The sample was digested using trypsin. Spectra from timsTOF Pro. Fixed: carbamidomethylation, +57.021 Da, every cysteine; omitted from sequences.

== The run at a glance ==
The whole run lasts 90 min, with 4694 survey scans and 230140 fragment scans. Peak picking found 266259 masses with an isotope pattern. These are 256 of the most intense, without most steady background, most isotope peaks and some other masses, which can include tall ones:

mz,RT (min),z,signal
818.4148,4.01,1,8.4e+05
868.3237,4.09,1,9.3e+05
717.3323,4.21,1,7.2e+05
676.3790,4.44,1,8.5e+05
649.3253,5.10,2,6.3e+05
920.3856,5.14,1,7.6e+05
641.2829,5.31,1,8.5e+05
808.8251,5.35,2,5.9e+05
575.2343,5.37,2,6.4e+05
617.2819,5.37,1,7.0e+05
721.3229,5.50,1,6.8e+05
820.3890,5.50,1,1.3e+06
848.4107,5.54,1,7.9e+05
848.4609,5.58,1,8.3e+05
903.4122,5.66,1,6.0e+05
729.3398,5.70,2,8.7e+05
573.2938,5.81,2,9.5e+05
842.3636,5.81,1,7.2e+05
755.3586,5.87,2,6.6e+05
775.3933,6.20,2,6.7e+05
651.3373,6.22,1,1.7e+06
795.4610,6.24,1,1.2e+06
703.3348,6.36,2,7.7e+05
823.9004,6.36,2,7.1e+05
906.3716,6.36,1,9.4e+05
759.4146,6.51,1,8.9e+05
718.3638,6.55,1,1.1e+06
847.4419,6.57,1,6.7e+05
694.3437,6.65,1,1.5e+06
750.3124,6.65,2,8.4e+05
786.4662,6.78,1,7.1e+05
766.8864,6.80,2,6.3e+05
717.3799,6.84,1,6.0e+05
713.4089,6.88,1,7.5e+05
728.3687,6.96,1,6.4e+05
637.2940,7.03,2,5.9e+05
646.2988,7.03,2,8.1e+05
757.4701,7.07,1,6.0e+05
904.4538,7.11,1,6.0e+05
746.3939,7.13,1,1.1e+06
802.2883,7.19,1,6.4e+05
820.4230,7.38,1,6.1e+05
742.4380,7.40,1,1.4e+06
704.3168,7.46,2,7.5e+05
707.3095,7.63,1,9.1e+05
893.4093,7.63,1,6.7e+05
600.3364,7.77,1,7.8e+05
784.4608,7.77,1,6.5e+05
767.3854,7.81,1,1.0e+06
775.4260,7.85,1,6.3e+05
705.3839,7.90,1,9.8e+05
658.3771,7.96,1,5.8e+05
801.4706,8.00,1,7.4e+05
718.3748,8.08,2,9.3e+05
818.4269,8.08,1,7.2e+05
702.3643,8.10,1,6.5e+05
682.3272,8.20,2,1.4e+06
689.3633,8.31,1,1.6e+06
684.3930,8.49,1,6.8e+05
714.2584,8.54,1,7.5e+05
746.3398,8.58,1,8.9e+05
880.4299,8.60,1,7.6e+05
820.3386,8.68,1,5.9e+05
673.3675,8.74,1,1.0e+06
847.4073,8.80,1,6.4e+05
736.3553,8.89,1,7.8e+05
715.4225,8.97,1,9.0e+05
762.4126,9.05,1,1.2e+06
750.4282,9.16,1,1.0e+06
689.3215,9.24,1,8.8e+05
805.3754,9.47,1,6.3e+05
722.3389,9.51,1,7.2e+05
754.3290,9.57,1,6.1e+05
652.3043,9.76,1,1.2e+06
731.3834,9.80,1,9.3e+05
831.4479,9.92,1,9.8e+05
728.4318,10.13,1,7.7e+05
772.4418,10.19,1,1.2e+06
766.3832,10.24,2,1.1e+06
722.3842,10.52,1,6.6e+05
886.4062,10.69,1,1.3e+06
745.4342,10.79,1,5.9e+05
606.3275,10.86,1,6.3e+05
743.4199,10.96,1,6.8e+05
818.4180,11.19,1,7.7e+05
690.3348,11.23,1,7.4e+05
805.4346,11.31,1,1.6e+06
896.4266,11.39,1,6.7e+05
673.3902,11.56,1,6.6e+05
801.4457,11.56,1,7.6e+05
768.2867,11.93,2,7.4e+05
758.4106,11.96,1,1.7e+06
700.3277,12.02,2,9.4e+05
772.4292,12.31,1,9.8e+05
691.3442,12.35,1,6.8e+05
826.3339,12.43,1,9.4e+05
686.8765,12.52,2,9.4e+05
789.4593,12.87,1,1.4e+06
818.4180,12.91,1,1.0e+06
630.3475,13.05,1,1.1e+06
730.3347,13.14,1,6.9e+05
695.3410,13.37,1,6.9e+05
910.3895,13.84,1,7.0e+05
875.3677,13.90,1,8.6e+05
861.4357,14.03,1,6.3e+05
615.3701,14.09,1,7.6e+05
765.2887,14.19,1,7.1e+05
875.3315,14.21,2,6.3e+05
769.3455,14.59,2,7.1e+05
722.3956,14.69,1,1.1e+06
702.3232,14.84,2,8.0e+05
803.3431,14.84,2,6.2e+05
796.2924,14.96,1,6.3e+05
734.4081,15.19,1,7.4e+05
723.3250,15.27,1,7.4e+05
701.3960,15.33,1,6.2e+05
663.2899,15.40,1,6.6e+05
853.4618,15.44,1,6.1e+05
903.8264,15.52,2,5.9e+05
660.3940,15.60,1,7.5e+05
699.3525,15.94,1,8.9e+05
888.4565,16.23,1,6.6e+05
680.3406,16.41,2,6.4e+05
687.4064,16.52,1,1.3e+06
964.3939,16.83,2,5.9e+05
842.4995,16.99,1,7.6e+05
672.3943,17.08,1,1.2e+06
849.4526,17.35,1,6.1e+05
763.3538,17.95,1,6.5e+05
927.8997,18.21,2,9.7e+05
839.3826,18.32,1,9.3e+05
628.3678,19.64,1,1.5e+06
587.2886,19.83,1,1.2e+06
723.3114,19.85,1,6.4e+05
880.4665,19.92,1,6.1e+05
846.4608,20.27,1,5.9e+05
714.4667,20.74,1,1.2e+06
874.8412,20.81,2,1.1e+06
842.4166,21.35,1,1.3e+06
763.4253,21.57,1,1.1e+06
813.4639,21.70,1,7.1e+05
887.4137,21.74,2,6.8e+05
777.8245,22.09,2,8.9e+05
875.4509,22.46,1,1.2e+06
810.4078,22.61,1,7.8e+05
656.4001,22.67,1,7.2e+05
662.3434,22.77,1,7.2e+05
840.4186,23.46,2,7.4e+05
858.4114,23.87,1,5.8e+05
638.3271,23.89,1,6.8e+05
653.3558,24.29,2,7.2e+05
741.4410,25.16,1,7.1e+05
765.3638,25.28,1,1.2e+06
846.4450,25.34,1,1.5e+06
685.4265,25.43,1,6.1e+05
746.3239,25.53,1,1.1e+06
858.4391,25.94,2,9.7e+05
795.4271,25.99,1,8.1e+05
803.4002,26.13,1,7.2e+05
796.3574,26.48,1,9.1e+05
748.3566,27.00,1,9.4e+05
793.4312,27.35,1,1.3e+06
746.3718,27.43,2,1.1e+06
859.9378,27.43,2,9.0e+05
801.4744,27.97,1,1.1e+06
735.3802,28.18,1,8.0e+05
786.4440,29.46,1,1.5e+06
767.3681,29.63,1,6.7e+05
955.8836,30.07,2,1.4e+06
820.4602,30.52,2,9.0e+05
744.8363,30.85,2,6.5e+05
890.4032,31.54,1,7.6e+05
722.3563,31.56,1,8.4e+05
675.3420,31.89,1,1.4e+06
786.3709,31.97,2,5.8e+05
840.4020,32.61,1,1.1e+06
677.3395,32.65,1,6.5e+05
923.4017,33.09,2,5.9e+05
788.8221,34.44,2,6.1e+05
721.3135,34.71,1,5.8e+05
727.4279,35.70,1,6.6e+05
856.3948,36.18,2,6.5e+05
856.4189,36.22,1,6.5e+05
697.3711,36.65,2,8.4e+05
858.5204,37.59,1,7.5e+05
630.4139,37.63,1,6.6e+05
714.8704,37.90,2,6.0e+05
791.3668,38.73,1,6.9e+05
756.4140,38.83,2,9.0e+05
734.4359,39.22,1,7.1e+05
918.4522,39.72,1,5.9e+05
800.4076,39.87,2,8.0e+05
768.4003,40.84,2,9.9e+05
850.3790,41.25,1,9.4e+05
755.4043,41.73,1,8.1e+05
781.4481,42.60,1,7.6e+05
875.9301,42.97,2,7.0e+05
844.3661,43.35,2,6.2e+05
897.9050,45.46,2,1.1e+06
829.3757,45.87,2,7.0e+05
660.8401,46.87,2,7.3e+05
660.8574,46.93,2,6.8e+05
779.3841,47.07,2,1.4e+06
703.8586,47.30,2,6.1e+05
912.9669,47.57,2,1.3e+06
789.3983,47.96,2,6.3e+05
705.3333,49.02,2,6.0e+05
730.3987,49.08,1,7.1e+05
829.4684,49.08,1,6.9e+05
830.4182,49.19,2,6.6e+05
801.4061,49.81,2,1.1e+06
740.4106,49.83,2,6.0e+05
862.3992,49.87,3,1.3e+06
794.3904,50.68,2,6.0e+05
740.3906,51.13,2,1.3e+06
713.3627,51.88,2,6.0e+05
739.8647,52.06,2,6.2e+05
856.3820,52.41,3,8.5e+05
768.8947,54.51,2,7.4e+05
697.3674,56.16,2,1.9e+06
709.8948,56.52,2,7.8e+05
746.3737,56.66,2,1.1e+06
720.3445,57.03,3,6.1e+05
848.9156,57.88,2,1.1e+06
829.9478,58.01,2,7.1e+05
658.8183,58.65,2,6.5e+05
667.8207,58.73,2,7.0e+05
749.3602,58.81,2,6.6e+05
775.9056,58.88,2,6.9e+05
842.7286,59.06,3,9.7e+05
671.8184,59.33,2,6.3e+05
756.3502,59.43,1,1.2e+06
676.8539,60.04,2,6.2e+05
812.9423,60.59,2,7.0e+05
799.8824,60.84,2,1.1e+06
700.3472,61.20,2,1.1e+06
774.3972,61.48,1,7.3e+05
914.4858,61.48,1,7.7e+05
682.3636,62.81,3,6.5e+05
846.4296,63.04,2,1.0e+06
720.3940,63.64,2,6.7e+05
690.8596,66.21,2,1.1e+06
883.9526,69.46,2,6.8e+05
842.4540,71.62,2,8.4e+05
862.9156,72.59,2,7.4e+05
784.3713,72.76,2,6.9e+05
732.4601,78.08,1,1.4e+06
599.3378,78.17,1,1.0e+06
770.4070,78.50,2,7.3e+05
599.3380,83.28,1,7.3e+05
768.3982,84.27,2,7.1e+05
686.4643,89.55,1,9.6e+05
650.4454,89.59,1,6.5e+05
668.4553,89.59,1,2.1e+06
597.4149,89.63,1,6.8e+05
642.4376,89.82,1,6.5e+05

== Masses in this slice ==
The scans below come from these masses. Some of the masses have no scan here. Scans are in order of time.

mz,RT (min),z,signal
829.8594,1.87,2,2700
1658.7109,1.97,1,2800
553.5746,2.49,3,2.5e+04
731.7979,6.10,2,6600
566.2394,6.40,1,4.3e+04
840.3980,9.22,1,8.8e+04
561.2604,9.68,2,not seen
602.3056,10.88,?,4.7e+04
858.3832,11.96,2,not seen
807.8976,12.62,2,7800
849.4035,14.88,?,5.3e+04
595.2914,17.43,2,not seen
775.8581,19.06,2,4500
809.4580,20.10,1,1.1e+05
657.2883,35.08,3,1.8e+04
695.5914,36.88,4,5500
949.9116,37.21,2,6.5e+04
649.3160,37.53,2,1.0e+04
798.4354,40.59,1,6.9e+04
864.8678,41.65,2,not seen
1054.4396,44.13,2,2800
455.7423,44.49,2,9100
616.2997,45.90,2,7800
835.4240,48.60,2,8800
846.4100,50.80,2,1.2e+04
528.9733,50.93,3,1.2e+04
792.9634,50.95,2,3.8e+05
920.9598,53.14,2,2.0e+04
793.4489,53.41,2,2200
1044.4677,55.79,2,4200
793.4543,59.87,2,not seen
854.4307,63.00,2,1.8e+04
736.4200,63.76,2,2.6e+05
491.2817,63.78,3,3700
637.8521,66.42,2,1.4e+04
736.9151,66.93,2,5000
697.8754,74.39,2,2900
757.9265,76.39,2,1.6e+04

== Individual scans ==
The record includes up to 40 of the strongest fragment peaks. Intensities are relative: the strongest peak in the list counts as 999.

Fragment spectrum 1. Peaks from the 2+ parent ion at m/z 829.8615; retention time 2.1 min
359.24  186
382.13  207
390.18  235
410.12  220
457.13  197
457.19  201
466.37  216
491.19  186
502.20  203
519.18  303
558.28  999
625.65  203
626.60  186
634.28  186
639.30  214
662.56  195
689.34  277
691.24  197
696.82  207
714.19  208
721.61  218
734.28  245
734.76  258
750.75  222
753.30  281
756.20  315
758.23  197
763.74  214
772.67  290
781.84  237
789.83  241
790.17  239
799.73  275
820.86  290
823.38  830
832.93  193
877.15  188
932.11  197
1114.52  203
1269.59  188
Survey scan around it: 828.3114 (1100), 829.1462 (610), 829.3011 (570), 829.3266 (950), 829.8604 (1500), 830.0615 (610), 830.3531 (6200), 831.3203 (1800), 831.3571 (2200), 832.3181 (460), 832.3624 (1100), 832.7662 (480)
Assigned peaks:
382.13 → b3
519.18 → b4
558.28 → y5
639.30 → y11²⁺
696.82 → y12²⁺
753.30 → b6
820.86 → precursor-H2O²⁺
Possible identities: {"HEDHPHNYAPANEK": "good, 90%"}

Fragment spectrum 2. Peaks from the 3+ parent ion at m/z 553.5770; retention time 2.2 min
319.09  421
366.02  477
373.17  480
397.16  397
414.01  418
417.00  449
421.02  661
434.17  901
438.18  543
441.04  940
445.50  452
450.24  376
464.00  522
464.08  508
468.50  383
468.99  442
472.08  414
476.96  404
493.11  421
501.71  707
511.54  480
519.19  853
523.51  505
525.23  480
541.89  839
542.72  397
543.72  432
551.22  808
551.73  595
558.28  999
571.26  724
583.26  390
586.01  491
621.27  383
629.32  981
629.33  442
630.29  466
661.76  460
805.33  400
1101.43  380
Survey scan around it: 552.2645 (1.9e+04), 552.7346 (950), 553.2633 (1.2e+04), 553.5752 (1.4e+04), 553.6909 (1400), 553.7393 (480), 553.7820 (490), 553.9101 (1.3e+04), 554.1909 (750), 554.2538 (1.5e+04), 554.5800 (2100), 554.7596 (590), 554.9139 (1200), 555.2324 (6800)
Assigned peaks:
373.17 → y3-NH3
434.17 → b7²⁺
519.19 → b4
542.72 → b9-NH3²⁺
551.22 → b9²⁺
558.28 → y5
583.26 → int PHNYA
629.33 → y6
630.29 → y11-H2O²⁺
1101.43 → b9
Possible identities: {"HEDHPHNYAPANEK": "good, 90%"}

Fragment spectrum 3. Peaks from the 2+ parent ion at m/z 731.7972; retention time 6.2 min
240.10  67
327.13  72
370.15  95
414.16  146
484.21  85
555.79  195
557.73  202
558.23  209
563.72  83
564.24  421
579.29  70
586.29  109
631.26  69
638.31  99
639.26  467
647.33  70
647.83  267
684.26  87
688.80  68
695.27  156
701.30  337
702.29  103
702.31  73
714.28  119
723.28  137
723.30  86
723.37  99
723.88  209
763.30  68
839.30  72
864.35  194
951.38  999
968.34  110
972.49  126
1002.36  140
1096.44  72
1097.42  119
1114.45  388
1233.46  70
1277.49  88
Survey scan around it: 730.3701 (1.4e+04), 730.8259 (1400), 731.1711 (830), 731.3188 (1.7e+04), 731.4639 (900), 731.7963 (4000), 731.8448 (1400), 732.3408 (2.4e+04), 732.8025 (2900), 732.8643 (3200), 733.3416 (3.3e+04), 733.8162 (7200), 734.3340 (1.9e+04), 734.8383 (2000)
Assigned peaks:
414.16 → int YYS
557.73 → y8²⁺
558.23 → y8²⁺+i
564.24 → y4
639.26 → y9²⁺
701.30 → y5
723.30 → precursor-NH3²⁺
951.38 → y7
1096.44 → y8-H2O
1097.42 → y8-NH3
1114.45 → y8
Possible identities: {"GQYYSYHCQEK": "firm, 99%"}

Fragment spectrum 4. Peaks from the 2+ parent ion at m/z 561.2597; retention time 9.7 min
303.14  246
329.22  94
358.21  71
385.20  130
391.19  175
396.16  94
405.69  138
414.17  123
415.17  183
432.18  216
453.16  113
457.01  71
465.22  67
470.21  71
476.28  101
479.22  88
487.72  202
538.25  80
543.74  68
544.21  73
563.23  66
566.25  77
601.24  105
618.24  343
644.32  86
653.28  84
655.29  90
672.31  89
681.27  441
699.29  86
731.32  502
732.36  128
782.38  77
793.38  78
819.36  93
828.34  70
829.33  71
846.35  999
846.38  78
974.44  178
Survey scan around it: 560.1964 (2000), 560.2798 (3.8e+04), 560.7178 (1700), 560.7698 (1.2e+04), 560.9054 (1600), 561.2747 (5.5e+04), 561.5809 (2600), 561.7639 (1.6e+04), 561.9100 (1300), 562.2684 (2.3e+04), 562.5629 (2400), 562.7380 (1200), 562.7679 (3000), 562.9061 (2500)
Assigned peaks:
303.14 → y2
391.19 → b3
414.17 → y3-H2O
432.18 → y3
453.16 → int GEEH
470.21 → b8-NH3²⁺
479.22 → y8-NH3²⁺
487.72 → y8²⁺
618.24 → y5
731.32 → y6
828.34 → y7-H2O
846.35 → y7
974.44 → y8
Possible identities: {"FKDLGEEHF": "firm, 99%"}

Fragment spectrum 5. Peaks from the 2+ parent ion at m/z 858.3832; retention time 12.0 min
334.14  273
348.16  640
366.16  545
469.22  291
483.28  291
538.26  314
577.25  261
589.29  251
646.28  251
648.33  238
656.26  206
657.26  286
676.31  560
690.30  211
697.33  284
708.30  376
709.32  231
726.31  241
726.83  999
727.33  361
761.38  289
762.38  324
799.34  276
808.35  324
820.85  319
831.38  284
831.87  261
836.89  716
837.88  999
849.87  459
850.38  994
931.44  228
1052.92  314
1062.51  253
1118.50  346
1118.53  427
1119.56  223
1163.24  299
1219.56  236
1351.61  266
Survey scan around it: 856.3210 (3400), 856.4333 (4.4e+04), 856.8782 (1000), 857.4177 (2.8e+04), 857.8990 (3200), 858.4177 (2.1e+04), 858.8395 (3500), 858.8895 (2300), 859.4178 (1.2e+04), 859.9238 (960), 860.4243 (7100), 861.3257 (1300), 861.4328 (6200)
Assigned peaks:
348.16 → b3-H2O
366.16 → b3
483.28 → y3
708.30 → b7-H2O
726.31 → b7
849.87 → precursor-NH3²⁺
1118.53 → y9
Possible identities: {"TYTMTGATENYK[Carbamyl]HR": "speculative, 30%", "anything else": "fair, 70%"}

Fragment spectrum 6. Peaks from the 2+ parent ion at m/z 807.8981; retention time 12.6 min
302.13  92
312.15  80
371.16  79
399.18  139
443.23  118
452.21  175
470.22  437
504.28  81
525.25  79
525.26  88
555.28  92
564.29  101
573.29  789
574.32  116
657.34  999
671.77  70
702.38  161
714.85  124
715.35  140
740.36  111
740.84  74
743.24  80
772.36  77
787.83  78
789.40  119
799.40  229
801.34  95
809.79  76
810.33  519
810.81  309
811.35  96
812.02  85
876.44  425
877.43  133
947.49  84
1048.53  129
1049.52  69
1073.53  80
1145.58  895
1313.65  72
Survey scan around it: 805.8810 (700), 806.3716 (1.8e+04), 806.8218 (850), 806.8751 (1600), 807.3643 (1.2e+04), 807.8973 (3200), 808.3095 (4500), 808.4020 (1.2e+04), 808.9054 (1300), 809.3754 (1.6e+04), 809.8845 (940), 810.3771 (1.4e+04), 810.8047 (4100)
Assigned peaks:
302.13 → b3
399.18 → b4
452.21 → b5-H2O
470.22 → b5
525.26 → int PAPTAS
564.29 → y12-H2O²⁺
573.29 → y12²⁺
574.32 → y6
657.34 → y14²⁺
702.38 → y7
714.85 → y15²⁺
715.35 → y15²⁺+i
789.40 → y8
799.40 → precursor-NH3²⁺
876.44 → y9
947.49 → y10
1048.53 → y11
1145.58 → y12
1313.65 → y14
Possible identities: {"VSDPAPTASSQAAVSAR": "firm, 99%"}

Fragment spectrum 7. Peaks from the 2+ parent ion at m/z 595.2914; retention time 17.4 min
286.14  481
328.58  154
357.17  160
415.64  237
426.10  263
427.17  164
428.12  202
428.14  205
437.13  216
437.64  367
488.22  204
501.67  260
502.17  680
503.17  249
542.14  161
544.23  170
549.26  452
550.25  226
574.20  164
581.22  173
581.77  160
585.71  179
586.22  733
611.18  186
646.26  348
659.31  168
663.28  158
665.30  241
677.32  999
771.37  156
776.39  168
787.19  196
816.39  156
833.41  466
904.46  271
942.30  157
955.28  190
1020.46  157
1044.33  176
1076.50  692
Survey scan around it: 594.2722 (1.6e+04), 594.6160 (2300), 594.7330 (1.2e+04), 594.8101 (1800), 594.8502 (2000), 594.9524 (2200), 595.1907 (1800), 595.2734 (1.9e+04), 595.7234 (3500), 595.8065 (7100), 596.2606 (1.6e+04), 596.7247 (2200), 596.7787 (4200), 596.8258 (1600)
Assigned peaks:
286.14 → b3
357.17 → b4
549.26 → y4
659.31 → y5-H2O
677.32 → y5
776.39 → y6
816.39 → y7-NH3
833.41 → y7
904.46 → y8
1076.50 → y10
Possible identities: {"LGDAGVQELCK": "firm, 99%"}

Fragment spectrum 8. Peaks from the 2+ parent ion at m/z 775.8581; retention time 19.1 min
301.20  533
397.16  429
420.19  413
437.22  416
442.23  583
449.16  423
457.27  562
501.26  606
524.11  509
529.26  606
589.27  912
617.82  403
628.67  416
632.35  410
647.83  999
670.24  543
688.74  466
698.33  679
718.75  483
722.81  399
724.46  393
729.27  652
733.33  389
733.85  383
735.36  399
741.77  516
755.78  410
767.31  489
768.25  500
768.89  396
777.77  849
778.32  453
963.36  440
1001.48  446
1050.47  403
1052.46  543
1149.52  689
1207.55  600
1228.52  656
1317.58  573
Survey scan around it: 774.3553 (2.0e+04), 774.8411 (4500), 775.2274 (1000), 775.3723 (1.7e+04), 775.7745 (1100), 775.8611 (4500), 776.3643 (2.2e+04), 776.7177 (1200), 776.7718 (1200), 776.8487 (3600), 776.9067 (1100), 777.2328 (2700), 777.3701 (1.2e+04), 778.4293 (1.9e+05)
Assigned peaks:
420.19 → y3
501.26 → b5
632.35 → y5
1149.52 → y9
1228.52 → b11-NH3
1317.58 → y11-H2O
Possible identities: {"SKEGVECEVINMR": "fair, 65%", "anything else": "speculative, 35%"}

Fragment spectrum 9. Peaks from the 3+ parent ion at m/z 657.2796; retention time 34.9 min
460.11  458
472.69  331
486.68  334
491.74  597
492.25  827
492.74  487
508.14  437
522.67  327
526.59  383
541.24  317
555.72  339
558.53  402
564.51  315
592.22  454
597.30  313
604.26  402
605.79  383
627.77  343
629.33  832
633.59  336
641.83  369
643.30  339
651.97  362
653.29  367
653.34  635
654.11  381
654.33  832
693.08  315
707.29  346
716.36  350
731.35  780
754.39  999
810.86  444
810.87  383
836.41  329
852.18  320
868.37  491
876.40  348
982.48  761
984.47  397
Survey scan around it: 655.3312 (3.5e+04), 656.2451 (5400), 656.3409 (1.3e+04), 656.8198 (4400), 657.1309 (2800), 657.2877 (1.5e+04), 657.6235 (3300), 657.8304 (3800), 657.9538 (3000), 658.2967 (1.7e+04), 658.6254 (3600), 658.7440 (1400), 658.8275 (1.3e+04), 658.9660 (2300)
Assigned peaks:
491.74 → y8²⁺
605.79 → y10²⁺
653.34 → y5
754.39 → y6
810.86 → y13²⁺
868.37 → y14²⁺
982.48 → y8
Possible identities: {"FSDCSYIDPMTHNLNR": "good, 90%"}

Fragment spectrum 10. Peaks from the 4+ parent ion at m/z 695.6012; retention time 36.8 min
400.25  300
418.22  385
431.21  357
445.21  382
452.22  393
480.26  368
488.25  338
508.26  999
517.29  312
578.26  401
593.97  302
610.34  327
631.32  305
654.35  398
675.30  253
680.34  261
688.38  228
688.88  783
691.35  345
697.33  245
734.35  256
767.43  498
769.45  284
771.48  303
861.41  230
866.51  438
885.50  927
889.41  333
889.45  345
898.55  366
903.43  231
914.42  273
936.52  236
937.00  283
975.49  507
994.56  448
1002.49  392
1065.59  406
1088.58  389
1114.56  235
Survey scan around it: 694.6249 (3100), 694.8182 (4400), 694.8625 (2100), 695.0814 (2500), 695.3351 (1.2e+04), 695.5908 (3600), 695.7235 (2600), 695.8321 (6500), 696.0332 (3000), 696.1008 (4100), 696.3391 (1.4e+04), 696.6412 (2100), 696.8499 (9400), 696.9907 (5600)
Assigned peaks:
418.22 → y4
452.22 → b8²⁺
517.29 → y5
578.26 → int PNQTH
654.35 → y6
691.35 → b6
767.43 → y7
866.51 → y8
889.45 → y17²⁺
903.43 → b8
994.56 → y9
1002.49 → b9
1065.59 → y10
Possible identities: {"LPNQTHPDVPVGDESQAQVLHVVGDK": "good, 90%"}

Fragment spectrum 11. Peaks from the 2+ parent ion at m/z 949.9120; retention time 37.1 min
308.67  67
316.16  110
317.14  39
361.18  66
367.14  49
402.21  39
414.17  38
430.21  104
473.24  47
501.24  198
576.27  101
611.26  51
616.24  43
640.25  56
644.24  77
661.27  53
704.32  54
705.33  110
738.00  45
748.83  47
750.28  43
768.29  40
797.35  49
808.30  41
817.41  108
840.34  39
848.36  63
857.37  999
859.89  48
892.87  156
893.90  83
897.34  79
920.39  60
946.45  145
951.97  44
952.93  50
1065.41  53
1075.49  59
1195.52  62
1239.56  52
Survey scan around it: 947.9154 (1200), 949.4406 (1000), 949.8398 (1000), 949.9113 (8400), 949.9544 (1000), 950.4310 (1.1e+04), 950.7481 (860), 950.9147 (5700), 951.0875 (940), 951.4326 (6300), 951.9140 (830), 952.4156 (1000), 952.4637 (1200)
Assigned peaks:
316.16 → int APF
361.18 → y3
402.21 → a4
430.21 → b4
473.24 → a5
501.24 → b5
576.27 → y5
611.26 → y10-NH3²⁺
644.24 → b6-NH3
661.27 → b6
704.32 → y6
817.41 → y7
848.36 → y14-H2O²⁺
857.37 → y14²⁺
892.87 → y15²⁺
946.45 → y8
1075.49 → y9
Possible identities: {"NAPFACYEEIQSQADR": "firm, 99%"}

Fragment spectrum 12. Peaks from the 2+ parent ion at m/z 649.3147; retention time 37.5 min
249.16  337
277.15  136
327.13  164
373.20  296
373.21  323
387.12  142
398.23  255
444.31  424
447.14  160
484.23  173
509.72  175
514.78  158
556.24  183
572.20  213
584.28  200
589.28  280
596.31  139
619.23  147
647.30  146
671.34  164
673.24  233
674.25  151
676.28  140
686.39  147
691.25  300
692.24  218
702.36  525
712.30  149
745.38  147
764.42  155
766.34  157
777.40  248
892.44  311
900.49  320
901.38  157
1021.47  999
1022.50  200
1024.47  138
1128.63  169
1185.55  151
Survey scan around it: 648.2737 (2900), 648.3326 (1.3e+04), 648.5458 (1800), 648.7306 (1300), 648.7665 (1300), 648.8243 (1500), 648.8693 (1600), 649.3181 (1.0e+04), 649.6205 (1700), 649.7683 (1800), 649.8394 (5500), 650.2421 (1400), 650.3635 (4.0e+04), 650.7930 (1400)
Assigned peaks:
249.16 → a2
277.15 → b2
444.31 → y4
777.40 → y7
892.44 → y8
1021.47 → y9
Possible identities: {"IYEDSMDLIAK": "good, 85%", "anything else": "speculative, 15%"}

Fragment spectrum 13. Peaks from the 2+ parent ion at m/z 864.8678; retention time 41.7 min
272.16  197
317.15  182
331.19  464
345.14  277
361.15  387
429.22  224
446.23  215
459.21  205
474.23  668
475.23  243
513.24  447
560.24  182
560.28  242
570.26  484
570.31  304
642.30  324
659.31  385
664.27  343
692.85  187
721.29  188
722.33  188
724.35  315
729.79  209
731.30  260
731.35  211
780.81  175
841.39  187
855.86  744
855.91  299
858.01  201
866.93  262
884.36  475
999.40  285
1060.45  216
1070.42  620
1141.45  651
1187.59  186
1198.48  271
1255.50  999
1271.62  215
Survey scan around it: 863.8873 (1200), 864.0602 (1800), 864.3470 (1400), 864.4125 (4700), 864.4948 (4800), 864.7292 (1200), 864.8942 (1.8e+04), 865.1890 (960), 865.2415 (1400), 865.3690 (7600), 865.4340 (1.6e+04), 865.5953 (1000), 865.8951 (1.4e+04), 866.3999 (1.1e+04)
Assigned peaks:
272.16 → b3
361.15 → int GTMA
474.23 → b5
513.24 → b6-H2O
570.26 → b7-H2O
659.31 → b8
855.86 → precursor-H2O²⁺
884.36 → y6
1070.42 → y8
1141.45 → y9
1198.48 → y10
1255.50 → y11
Possible identities: {"LGTMAGGAADCSFWER": "firm, 99%"}

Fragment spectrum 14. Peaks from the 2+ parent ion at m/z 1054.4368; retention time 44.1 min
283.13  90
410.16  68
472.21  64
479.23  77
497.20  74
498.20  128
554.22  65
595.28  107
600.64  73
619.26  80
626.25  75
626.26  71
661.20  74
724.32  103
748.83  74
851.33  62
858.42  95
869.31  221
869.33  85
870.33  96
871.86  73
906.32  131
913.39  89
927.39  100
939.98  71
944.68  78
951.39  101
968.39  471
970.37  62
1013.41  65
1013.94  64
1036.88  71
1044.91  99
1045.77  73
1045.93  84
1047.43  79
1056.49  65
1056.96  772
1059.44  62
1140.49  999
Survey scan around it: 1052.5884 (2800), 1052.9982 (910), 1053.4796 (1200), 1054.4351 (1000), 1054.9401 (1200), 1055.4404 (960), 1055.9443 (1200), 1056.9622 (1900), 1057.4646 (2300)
Assigned peaks:
497.20 → b4
595.28 → y4
724.32 → y5
851.33 → b7-H2O
869.33 → b7
968.39 → b8
1045.93 → precursor-NH3²⁺
1047.43 → b9-H2O
1140.49 → y9
Possible identities: {"DAYFQEDVPMSTEEQYR": "fair, 65%", "anything else": "speculative, 35%"}

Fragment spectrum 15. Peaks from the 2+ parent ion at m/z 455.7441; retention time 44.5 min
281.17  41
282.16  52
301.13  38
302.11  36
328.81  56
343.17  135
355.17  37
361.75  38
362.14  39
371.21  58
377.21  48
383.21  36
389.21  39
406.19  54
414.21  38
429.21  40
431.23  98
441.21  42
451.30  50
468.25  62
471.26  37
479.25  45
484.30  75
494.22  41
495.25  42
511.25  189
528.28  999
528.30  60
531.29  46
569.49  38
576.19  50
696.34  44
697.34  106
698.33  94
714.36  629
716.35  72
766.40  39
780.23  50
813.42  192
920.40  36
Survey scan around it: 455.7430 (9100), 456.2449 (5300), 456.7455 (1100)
Assigned peaks:
343.17 → y3-NH3
383.21 → b3
414.21 → y4-NH3
431.23 → y4
511.25 → y5-NH3
528.28 → y5
697.34 → y6-NH3
714.36 → y6
813.42 → y7
Possible identities: {"PVWPAQGR": "firm, 99%"}

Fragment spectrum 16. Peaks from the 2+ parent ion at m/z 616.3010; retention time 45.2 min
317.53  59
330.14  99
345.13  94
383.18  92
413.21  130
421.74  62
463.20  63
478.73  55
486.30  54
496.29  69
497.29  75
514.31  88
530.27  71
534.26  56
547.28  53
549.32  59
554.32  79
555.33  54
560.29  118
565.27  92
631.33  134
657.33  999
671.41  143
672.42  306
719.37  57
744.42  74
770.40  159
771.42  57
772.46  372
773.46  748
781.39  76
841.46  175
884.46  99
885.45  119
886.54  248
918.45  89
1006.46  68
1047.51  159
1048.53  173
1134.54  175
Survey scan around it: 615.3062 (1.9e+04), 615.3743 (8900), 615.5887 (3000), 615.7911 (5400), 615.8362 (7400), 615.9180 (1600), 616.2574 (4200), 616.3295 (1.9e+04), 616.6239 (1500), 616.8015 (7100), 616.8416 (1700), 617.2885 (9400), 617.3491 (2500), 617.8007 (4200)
Assigned peaks:
330.14 → b3-H2O
413.21 → y3
478.73 → b8²⁺
534.26 → b9-H2O²⁺
560.29 → y4
657.33 → y5
770.40 → y6
884.46 → y7
1047.51 → y8
1048.53 → y8+i
1134.54 → y9
Possible identities: {"PSYNIPFHEK": "firm, 99%"}

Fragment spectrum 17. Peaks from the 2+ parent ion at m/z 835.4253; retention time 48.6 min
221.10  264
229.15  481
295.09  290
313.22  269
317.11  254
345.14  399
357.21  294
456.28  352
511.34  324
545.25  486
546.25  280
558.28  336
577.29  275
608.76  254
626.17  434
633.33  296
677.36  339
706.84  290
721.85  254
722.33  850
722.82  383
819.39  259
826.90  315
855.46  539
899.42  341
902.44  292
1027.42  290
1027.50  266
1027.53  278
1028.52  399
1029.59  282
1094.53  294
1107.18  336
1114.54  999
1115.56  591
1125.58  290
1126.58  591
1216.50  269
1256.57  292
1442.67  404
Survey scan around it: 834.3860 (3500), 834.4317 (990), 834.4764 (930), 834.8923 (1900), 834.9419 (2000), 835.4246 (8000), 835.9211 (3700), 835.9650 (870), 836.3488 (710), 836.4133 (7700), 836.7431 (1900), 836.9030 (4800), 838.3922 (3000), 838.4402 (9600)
Assigned peaks:
229.15 → y2
317.11 → int SGGD
545.25 → y6
677.36 → b6
722.33 → y14²⁺
826.90 → precursor-NH3²⁺
1094.53 → y11
1125.58 → b10
Possible identities: {"LLPDHTYSVVSGGDPL": "tentative, 55%", "anything else": "tentative, 45%"}

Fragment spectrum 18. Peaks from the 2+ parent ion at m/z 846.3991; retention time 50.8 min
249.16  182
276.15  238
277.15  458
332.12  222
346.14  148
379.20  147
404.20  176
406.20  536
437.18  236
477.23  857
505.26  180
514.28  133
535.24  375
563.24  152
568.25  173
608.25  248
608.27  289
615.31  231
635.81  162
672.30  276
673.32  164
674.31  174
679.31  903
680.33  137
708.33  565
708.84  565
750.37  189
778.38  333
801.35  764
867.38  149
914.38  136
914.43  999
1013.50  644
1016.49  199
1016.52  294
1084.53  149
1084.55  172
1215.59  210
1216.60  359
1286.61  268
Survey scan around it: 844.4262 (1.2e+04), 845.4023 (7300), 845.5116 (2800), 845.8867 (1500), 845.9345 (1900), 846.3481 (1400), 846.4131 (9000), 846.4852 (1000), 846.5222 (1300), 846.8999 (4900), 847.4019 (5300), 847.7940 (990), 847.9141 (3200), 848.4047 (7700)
Assigned peaks:
249.16 → a2
276.15 → y2
277.15 → b2
406.20 → b3
477.23 → b4
535.24 → y4
608.27 → b5
635.81 → b11-H2O²⁺
672.30 → y5
679.31 → b6
708.33 → y12²⁺
708.84 → b12²⁺
778.38 → b7
801.35 → y6
914.43 → y7
1013.50 → y8
1084.55 → y9
1215.59 → y10
1286.61 → y11
Possible identities: {"YLEAMAVIEHMQEK": "firm, 99%"}

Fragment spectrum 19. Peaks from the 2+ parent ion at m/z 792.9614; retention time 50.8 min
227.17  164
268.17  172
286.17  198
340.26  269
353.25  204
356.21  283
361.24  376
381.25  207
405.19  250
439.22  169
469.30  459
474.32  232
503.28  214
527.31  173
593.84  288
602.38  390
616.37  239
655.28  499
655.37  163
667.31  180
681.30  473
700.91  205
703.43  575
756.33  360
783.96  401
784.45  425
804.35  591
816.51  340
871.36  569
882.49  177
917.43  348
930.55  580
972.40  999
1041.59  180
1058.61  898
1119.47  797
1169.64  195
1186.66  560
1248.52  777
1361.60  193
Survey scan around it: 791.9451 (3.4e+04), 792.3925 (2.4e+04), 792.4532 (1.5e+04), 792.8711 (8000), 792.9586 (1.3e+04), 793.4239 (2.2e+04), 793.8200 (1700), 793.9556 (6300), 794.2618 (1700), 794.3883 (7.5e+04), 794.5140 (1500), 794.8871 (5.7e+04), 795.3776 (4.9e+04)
Assigned peaks:
268.17 → b3-H2O
286.17 → b3
361.24 → y3
381.25 → b4-H2O
474.32 → y4
527.31 → b5
593.84 → y10²⁺
602.38 → y5
655.37 → b6
700.91 → y12²⁺
703.43 → y6
783.96 → precursor-H2O²⁺
784.45 → precursor-NH3²⁺
816.51 → y7
882.49 → b8
930.55 → y8
1041.59 → y9-NH3
1058.61 → y9
1169.64 → y10-NH3
1186.66 → y10
Possible identities: {"LATIQQNLTQLTLK": "firm, 99%"}

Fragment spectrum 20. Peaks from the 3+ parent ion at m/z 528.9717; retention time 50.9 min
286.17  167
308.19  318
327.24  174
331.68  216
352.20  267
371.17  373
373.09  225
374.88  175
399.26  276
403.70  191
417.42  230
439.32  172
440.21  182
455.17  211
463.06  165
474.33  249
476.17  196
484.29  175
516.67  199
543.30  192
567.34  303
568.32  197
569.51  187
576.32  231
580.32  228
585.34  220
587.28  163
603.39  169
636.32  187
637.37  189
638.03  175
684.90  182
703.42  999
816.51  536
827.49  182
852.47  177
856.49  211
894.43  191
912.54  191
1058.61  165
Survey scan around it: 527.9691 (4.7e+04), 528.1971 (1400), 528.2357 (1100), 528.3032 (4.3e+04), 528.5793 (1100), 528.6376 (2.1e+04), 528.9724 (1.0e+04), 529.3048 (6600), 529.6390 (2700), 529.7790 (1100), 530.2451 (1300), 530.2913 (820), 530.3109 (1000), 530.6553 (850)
Same neutral mass as scan 19, at another charge and at about the same time. Shared peaks include that scan's b3, y6, y7 and y9.
Assigned peaks:
286.17 → b3
399.26 → b4
474.33 → y4
585.34 → y5-NH3
637.37 → b6-H2O
703.42 → y6
816.51 → y7
912.54 → y8-H2O
1058.61 → y9
Possible identities: {"LATIQQNLTQLTLK": "good, 90%"}

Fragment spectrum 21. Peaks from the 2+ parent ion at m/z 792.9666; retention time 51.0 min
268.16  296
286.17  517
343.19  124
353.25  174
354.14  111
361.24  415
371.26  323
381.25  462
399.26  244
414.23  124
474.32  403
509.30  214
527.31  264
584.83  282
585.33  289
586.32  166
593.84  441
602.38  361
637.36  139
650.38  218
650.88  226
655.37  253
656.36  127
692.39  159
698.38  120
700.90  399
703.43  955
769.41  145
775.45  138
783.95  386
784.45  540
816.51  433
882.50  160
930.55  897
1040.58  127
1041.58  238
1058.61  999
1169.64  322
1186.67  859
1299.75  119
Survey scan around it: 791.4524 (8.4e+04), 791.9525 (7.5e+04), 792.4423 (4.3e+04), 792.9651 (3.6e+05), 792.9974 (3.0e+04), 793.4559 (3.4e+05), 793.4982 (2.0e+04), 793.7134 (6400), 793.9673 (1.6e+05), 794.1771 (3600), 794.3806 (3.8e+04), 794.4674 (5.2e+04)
The same precursor as scan 19 and at about the same time. The peaks in common include that scan's y5, y6, y7, y8, y9, y10, y10²⁺ and y12²⁺.
Assigned peaks:
268.16 → b3-H2O
286.17 → b3
343.19 → int TIQ
361.24 → y3
371.26 → a4
381.25 → b4-H2O
399.26 → b4
414.23 → int ATIQ
474.32 → y4
509.30 → b5-H2O
527.31 → b5
584.83 → y10-H2O²⁺
585.33 → y10-NH3²⁺
593.84 → y10²⁺
602.38 → y5
637.36 → b6-H2O
650.38 → y11²⁺
650.88 → y11²⁺+i
655.37 → b6
692.39 → y12-NH3²⁺
700.90 → y12²⁺
703.43 → y6
769.41 → b7
783.95 → precursor-H2O²⁺
784.45 → precursor-NH3²⁺
816.51 → y7
882.50 → b8
930.55 → y8
1041.58 → y9-NH3
1058.61 → y9
1169.64 → y10-NH3
1186.67 → y10
1299.75 → y11
Possible identities: {"LATIQQNLTQLTLK": "firm, 99%"}

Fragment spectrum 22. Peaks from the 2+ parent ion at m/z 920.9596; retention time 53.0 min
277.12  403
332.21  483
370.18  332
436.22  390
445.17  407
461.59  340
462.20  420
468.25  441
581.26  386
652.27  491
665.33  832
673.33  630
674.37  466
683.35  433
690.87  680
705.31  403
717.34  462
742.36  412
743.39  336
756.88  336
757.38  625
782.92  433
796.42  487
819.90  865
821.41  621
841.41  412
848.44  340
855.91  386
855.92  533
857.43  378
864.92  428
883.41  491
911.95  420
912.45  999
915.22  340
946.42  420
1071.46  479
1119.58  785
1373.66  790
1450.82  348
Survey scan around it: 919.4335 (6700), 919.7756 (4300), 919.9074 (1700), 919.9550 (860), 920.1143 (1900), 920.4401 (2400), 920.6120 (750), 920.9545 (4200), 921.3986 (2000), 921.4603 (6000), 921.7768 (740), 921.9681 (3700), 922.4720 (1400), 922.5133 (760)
Assigned peaks:
277.12 → b2
445.17 → b4-NH3
462.20 → b4
468.25 → y4
665.33 → y6-H2O
683.35 → y6
705.31 → b6-NH3
782.92 → y14²⁺
796.42 → y7
819.90 → b14²⁺
911.95 → precursor-H2O²⁺
912.45 → precursor-NH3²⁺
946.42 → b8
1119.58 → y10
1373.66 → b12
Possible identities: {"FENAFLSHVISQHQAL": "firm, 99%"}

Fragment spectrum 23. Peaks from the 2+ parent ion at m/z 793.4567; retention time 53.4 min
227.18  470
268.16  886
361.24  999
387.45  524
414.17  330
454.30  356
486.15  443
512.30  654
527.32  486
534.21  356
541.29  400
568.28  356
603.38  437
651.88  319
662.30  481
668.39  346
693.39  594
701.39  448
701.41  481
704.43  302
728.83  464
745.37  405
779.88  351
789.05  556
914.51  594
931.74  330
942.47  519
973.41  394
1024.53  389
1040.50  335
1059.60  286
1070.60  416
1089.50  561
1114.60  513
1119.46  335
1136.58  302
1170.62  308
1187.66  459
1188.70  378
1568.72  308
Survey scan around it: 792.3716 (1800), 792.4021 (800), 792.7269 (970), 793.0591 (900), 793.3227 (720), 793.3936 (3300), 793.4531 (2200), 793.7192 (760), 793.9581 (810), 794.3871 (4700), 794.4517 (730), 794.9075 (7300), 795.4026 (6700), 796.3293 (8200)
Relative to scan 21, the neutral mass is about 0.98 Da heavier. The peaks in common include that scan's b5 and y3. Moved by the same mass, divided by the ion's charge: that scan's y5 to 603.38, y9 to 1059.60, y10 to 1187.66, y12²⁺ to 701.41.
Assigned peaks:
361.24 → y3
527.32 → b5
603.38 → y5
701.41 → y12²⁺
704.43 → y6
914.51 → y8-NH3
1059.60 → y9
1170.62 → y10-NH3
1187.66 → y10
Possible identities: {"LATIQQNLTQ[Deamidated]LTLK": "fair, 70%", "anything else": "speculative, 30%"}

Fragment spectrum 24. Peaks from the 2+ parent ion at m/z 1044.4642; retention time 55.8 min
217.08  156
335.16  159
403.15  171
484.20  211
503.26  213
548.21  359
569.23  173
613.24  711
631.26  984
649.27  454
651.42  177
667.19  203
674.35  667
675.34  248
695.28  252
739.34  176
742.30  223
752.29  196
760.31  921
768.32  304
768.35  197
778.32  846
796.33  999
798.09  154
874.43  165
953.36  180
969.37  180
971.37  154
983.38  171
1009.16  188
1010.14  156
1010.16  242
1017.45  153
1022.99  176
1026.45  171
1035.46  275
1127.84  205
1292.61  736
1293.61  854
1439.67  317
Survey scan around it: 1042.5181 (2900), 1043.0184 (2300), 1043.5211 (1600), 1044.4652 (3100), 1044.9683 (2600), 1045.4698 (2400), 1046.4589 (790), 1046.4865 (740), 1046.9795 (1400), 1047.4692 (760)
Assigned peaks:
217.08 → b2
548.21 → b5
674.35 → y6
778.32 → b7-H2O
796.33 → b7
1035.46 → precursor-H2O²⁺
1292.61 → y12
1293.61 → y12+i
1439.67 → y13
Possible identities: {"SEETTTFPTGDFTPEIGMK": "good, 90%"}

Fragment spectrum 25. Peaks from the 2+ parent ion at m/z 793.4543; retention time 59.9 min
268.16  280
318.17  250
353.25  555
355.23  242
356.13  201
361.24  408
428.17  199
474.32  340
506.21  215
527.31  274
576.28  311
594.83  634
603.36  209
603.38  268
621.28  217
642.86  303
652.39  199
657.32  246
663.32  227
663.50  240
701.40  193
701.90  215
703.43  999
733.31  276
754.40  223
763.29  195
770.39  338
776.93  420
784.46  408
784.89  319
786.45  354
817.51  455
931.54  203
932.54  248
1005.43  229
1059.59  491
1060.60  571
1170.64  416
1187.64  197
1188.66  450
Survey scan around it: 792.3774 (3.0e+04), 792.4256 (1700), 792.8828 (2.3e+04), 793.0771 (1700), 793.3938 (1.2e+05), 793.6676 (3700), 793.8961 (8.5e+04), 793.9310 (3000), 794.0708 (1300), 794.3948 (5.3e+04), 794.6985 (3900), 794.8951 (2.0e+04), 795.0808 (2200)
Compared with scan 21, this peptide measures about 0.98 Da heavier. The peaks in common include that scan's y3, y4 and y6. Moved by the same mass, divided by the ion's charge: scan 21's y8 to 931.54, y12²⁺ to 701.40.
Assigned peaks:
268.16 → b3-H2O
361.24 → y3
474.32 → y4
701.40 → y12²⁺
701.90 → y12²⁺+i
703.43 → y6
784.46 → precursor-H2O²⁺
931.54 → y8
1170.64 → y10-NH3
Possible identities: {"LATIQQN[Deamidated]LTQLTLK": "good, 90%"}

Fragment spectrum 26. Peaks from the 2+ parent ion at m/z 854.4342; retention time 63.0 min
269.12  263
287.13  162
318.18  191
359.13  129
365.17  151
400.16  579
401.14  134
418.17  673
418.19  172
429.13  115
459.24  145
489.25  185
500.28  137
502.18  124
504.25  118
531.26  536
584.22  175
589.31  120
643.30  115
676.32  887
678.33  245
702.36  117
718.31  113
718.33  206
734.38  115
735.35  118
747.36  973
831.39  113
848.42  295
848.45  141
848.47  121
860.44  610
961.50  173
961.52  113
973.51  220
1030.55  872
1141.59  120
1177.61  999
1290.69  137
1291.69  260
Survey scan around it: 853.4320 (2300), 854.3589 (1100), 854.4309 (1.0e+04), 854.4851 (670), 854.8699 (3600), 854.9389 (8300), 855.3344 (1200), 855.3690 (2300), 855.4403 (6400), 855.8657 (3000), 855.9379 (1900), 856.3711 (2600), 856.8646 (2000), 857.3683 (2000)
Assigned peaks:
269.12 → b3-H2O
287.13 → b3
400.16 → b4-H2O
418.17 → b4
531.26 → b5
589.31 → y11²⁺
676.32 → y6
678.33 → b6
702.36 → y13-H2O²⁺
718.33 → b7-NH3
735.35 → b7
747.36 → y7
831.39 → b8-NH3
848.42 → b8
860.44 → y8
961.52 → b9
973.51 → y9
1030.55 → y10
1177.61 → y11
1290.69 → y12
Possible identities: {"NATMIFGILASNNDVK": "good, 90%"}

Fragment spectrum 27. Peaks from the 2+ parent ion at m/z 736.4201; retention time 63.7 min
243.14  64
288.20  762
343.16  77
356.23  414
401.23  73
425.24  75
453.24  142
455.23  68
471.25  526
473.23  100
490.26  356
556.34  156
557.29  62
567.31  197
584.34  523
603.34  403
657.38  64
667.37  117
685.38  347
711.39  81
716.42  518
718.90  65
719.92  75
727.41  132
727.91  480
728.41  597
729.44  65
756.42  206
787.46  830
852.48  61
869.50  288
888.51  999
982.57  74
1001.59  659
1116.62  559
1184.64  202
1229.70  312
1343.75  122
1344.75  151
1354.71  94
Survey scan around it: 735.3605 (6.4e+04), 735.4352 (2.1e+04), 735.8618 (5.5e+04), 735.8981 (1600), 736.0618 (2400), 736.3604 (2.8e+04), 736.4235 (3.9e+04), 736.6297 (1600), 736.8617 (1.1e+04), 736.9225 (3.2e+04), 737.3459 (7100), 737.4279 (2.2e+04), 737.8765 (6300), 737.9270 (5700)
Assigned peaks:
243.14 → b2
288.20 → y2
343.16 → int NID
356.23 → b3
453.24 → b4-H2O
471.25 → b4
473.23 → y4-NH3
490.26 → y4
556.34 → a5
567.31 → b5-NH3
584.34 → b5
603.34 → y5
667.37 → b6-H2O
685.38 → b6
716.42 → y6
727.41 → precursor-H2O²⁺
727.91 → precursor-NH3²⁺
728.41 → precursor-NH3²⁺+i
756.42 → b7
787.46 → y7
852.48 → b8-NH3
869.50 → b8
888.51 → y8
982.57 → b9
1001.59 → y9
1116.62 → y10
1184.64 → b11
1229.70 → y11
1343.75 → y12
1344.75 → y12+i
Possible identities: {"KNIDLTAIISDLR": "firm, 99%"}

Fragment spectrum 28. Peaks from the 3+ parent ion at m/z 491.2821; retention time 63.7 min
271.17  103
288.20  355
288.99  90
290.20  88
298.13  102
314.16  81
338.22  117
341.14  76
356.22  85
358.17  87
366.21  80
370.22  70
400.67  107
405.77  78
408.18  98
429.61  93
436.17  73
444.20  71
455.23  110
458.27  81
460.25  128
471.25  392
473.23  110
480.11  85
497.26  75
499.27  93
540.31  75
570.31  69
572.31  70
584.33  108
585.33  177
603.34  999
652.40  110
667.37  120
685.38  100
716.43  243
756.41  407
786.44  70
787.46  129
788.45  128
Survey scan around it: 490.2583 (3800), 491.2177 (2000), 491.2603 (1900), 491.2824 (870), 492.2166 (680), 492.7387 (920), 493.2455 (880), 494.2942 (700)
Same neutral mass as scan 27, at another charge and at about the same time. Shared peaks include scan 27's b4, b5, b6, b7, y2, y5, y6 and y7.
Assigned peaks:
288.20 → y2
338.22 → b3-H2O
356.22 → b3
471.25 → b4
473.23 → y4-NH3
584.33 → b5
585.33 → y5-H2O
603.34 → y5
667.37 → b6-H2O
685.38 → b6
716.43 → y6
756.41 → b7
787.46 → y7
Possible identities: {"KNIDLTAIISDLR": "firm, 99%"}

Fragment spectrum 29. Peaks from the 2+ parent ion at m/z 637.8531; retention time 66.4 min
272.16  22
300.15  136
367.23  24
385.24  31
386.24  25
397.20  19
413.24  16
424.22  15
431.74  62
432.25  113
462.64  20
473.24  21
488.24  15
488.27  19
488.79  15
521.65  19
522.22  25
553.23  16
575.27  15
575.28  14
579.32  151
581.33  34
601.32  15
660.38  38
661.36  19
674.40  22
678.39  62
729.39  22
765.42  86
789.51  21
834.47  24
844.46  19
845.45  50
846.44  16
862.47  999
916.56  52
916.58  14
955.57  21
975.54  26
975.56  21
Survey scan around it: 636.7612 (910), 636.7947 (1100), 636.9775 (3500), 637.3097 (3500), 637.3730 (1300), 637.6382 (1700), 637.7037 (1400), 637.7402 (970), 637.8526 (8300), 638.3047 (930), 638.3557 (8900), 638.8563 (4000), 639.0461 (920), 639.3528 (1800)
Assigned peaks:
272.16 → a3
300.15 → b3
385.24 → a4
413.24 → b4
431.74 → y8²⁺
432.25 → y4
488.24 → int PSVFG
488.27 → y9²⁺
575.28 → int PSVFGS
579.32 → y5
660.38 → y6-H2O
661.36 → y6-NH3
678.39 → y6
765.42 → y7
844.46 → y8-H2O
845.45 → y8-NH3
862.47 → y8
975.54 → y9
Possible identities: {"ADLLPSVFGSLR": "good, 90%"}

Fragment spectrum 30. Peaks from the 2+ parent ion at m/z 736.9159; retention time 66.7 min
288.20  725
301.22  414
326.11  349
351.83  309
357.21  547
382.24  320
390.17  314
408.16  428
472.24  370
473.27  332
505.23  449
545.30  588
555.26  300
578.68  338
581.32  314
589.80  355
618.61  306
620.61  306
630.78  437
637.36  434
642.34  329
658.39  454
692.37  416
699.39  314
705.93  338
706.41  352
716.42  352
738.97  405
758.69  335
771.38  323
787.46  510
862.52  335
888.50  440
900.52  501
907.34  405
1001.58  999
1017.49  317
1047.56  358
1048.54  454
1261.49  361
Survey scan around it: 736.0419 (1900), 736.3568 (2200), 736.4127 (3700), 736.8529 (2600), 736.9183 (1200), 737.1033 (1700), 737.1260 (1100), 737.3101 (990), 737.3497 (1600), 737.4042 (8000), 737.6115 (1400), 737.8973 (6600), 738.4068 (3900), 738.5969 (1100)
Compared with scan 27, this peptide measures about 0.99 Da heavier. Shared peaks include that scan's y2, y6, y7, y8 and y9. Shifted by that mass: scan 27's b4 to 472.24.
Assigned peaks:
288.20 → y2
357.21 → b3
472.24 → b4
699.39 → y6-NH3
716.42 → y6
787.46 → y7
888.50 → y8
1001.58 → y9
Possible identities: {"KN[Deamidated]IDLTAIISDLR": "good, 95%"}

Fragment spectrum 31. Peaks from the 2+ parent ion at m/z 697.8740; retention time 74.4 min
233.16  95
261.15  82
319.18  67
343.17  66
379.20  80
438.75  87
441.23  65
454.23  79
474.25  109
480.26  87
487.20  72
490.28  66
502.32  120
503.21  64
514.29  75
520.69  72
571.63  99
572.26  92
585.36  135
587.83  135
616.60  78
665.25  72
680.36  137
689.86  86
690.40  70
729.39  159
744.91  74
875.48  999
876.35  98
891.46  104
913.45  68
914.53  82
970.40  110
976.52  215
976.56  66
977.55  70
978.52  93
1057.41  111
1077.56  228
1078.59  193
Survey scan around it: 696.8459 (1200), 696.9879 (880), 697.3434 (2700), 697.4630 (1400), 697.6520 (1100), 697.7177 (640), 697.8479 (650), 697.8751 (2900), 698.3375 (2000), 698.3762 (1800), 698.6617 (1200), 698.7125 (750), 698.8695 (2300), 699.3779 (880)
Assigned peaks:
480.26 → y8-NH3²⁺
502.32 → y4
729.39 → int PFEELI
875.48 → y7
976.52 → y8
1077.56 → y9
Possible identities: {"GFLTTPFEELIK": "fair, 75%", "anything else": "speculative, 25%"}

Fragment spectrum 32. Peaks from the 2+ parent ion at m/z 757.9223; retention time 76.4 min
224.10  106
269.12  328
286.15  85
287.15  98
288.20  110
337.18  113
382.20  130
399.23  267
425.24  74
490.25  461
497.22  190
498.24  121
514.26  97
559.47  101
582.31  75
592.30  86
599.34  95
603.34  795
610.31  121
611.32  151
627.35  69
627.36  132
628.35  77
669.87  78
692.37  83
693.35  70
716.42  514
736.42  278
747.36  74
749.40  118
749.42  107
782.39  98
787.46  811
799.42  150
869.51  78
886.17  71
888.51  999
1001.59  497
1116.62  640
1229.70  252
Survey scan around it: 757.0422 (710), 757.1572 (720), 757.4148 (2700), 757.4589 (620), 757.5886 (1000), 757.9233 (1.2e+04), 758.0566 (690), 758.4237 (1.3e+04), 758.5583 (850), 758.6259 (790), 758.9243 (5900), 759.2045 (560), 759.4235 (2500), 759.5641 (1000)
Compared with scan 27, the neutral mass is about 43.00 Da heavier. The peaks in common include scan 27's y4, y5, y6, y7, y8, y9, y10 and y11. Moved by the same mass: scan 27's b2 to 286.15, b3 to 399.23, b4 to 514.26, b5 to 627.35, b7 to 799.42.
Assigned peaks:
269.12 → b2-NH3
286.15 → b2
288.20 → y2
382.20 → b3-NH3
399.23 → b3
490.25 → y4
514.26 → b4
599.34 → a5
603.34 → y5
610.31 → b5-NH3
627.35 → b5
716.42 → y6
749.40 → precursor-NH3²⁺
782.39 → b7-NH3
787.46 → y7
799.42 → b7
888.51 → y8
1001.59 → y9
1116.62 → y10
1229.70 → y11
Possible identities: {"K[Carbamyl]NIDLTAIISDLR": "good, 90%"}

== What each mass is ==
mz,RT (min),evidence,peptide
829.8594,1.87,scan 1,HEDHPHNYAPANEK
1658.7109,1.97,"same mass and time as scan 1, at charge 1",HEDHPHNYAPANEK
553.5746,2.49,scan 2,HEDHPHNYAPANEK
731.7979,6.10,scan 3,GQYYSYHCQEK
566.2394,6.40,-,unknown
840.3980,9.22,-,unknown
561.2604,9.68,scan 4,FKDLGEEHF
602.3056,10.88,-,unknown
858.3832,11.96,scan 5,TYTMTGATENYK[Carbamyl]HR (only a guess)
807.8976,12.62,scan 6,VSDPAPTASSQAAVSAR
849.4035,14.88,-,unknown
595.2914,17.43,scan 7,LGDAGVQELCK
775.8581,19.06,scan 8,SKEGVECEVINMR (uncertain)
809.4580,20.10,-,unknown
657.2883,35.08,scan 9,FSDCSYIDPMTHNLNR
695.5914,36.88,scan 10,LPNQTHPDVPVGDESQAQVLHVVGDK
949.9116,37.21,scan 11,NAPFACYEEIQSQADR
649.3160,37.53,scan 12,IYEDSMDLIAK
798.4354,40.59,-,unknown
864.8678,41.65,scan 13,LGTMAGGAADCSFWER
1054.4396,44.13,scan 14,DAYFQEDVPMSTEEQYR (uncertain)
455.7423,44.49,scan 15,PVWPAQGR
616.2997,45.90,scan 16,PSYNIPFHEK
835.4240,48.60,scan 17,LLPDHTYSVVSGGDPL (uncertain)
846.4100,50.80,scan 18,YLEAMAVIEHMQEK
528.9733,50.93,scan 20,LATIQQNLTQLTLK
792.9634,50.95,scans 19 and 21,LATIQQNLTQLTLK
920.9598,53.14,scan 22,FENAFLSHVISQHQAL
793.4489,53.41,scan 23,LATIQQNLTQ[Deamidated]LTLK (uncertain)
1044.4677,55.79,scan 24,SEETTTFPTGDFTPEIGMK
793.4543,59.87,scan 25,LATIQQN[Deamidated]LTQLTLK
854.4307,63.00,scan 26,NATMIFGILASNNDVK
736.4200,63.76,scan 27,KNIDLTAIISDLR
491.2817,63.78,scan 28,KNIDLTAIISDLR
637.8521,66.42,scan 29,ADLLPSVFGSLR
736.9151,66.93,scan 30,KN[Deamidated]IDLTAIISDLR
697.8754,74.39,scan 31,GFLTTPFEELIK (uncertain)
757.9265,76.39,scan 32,K[Carbamyl]NIDLTAIISDLR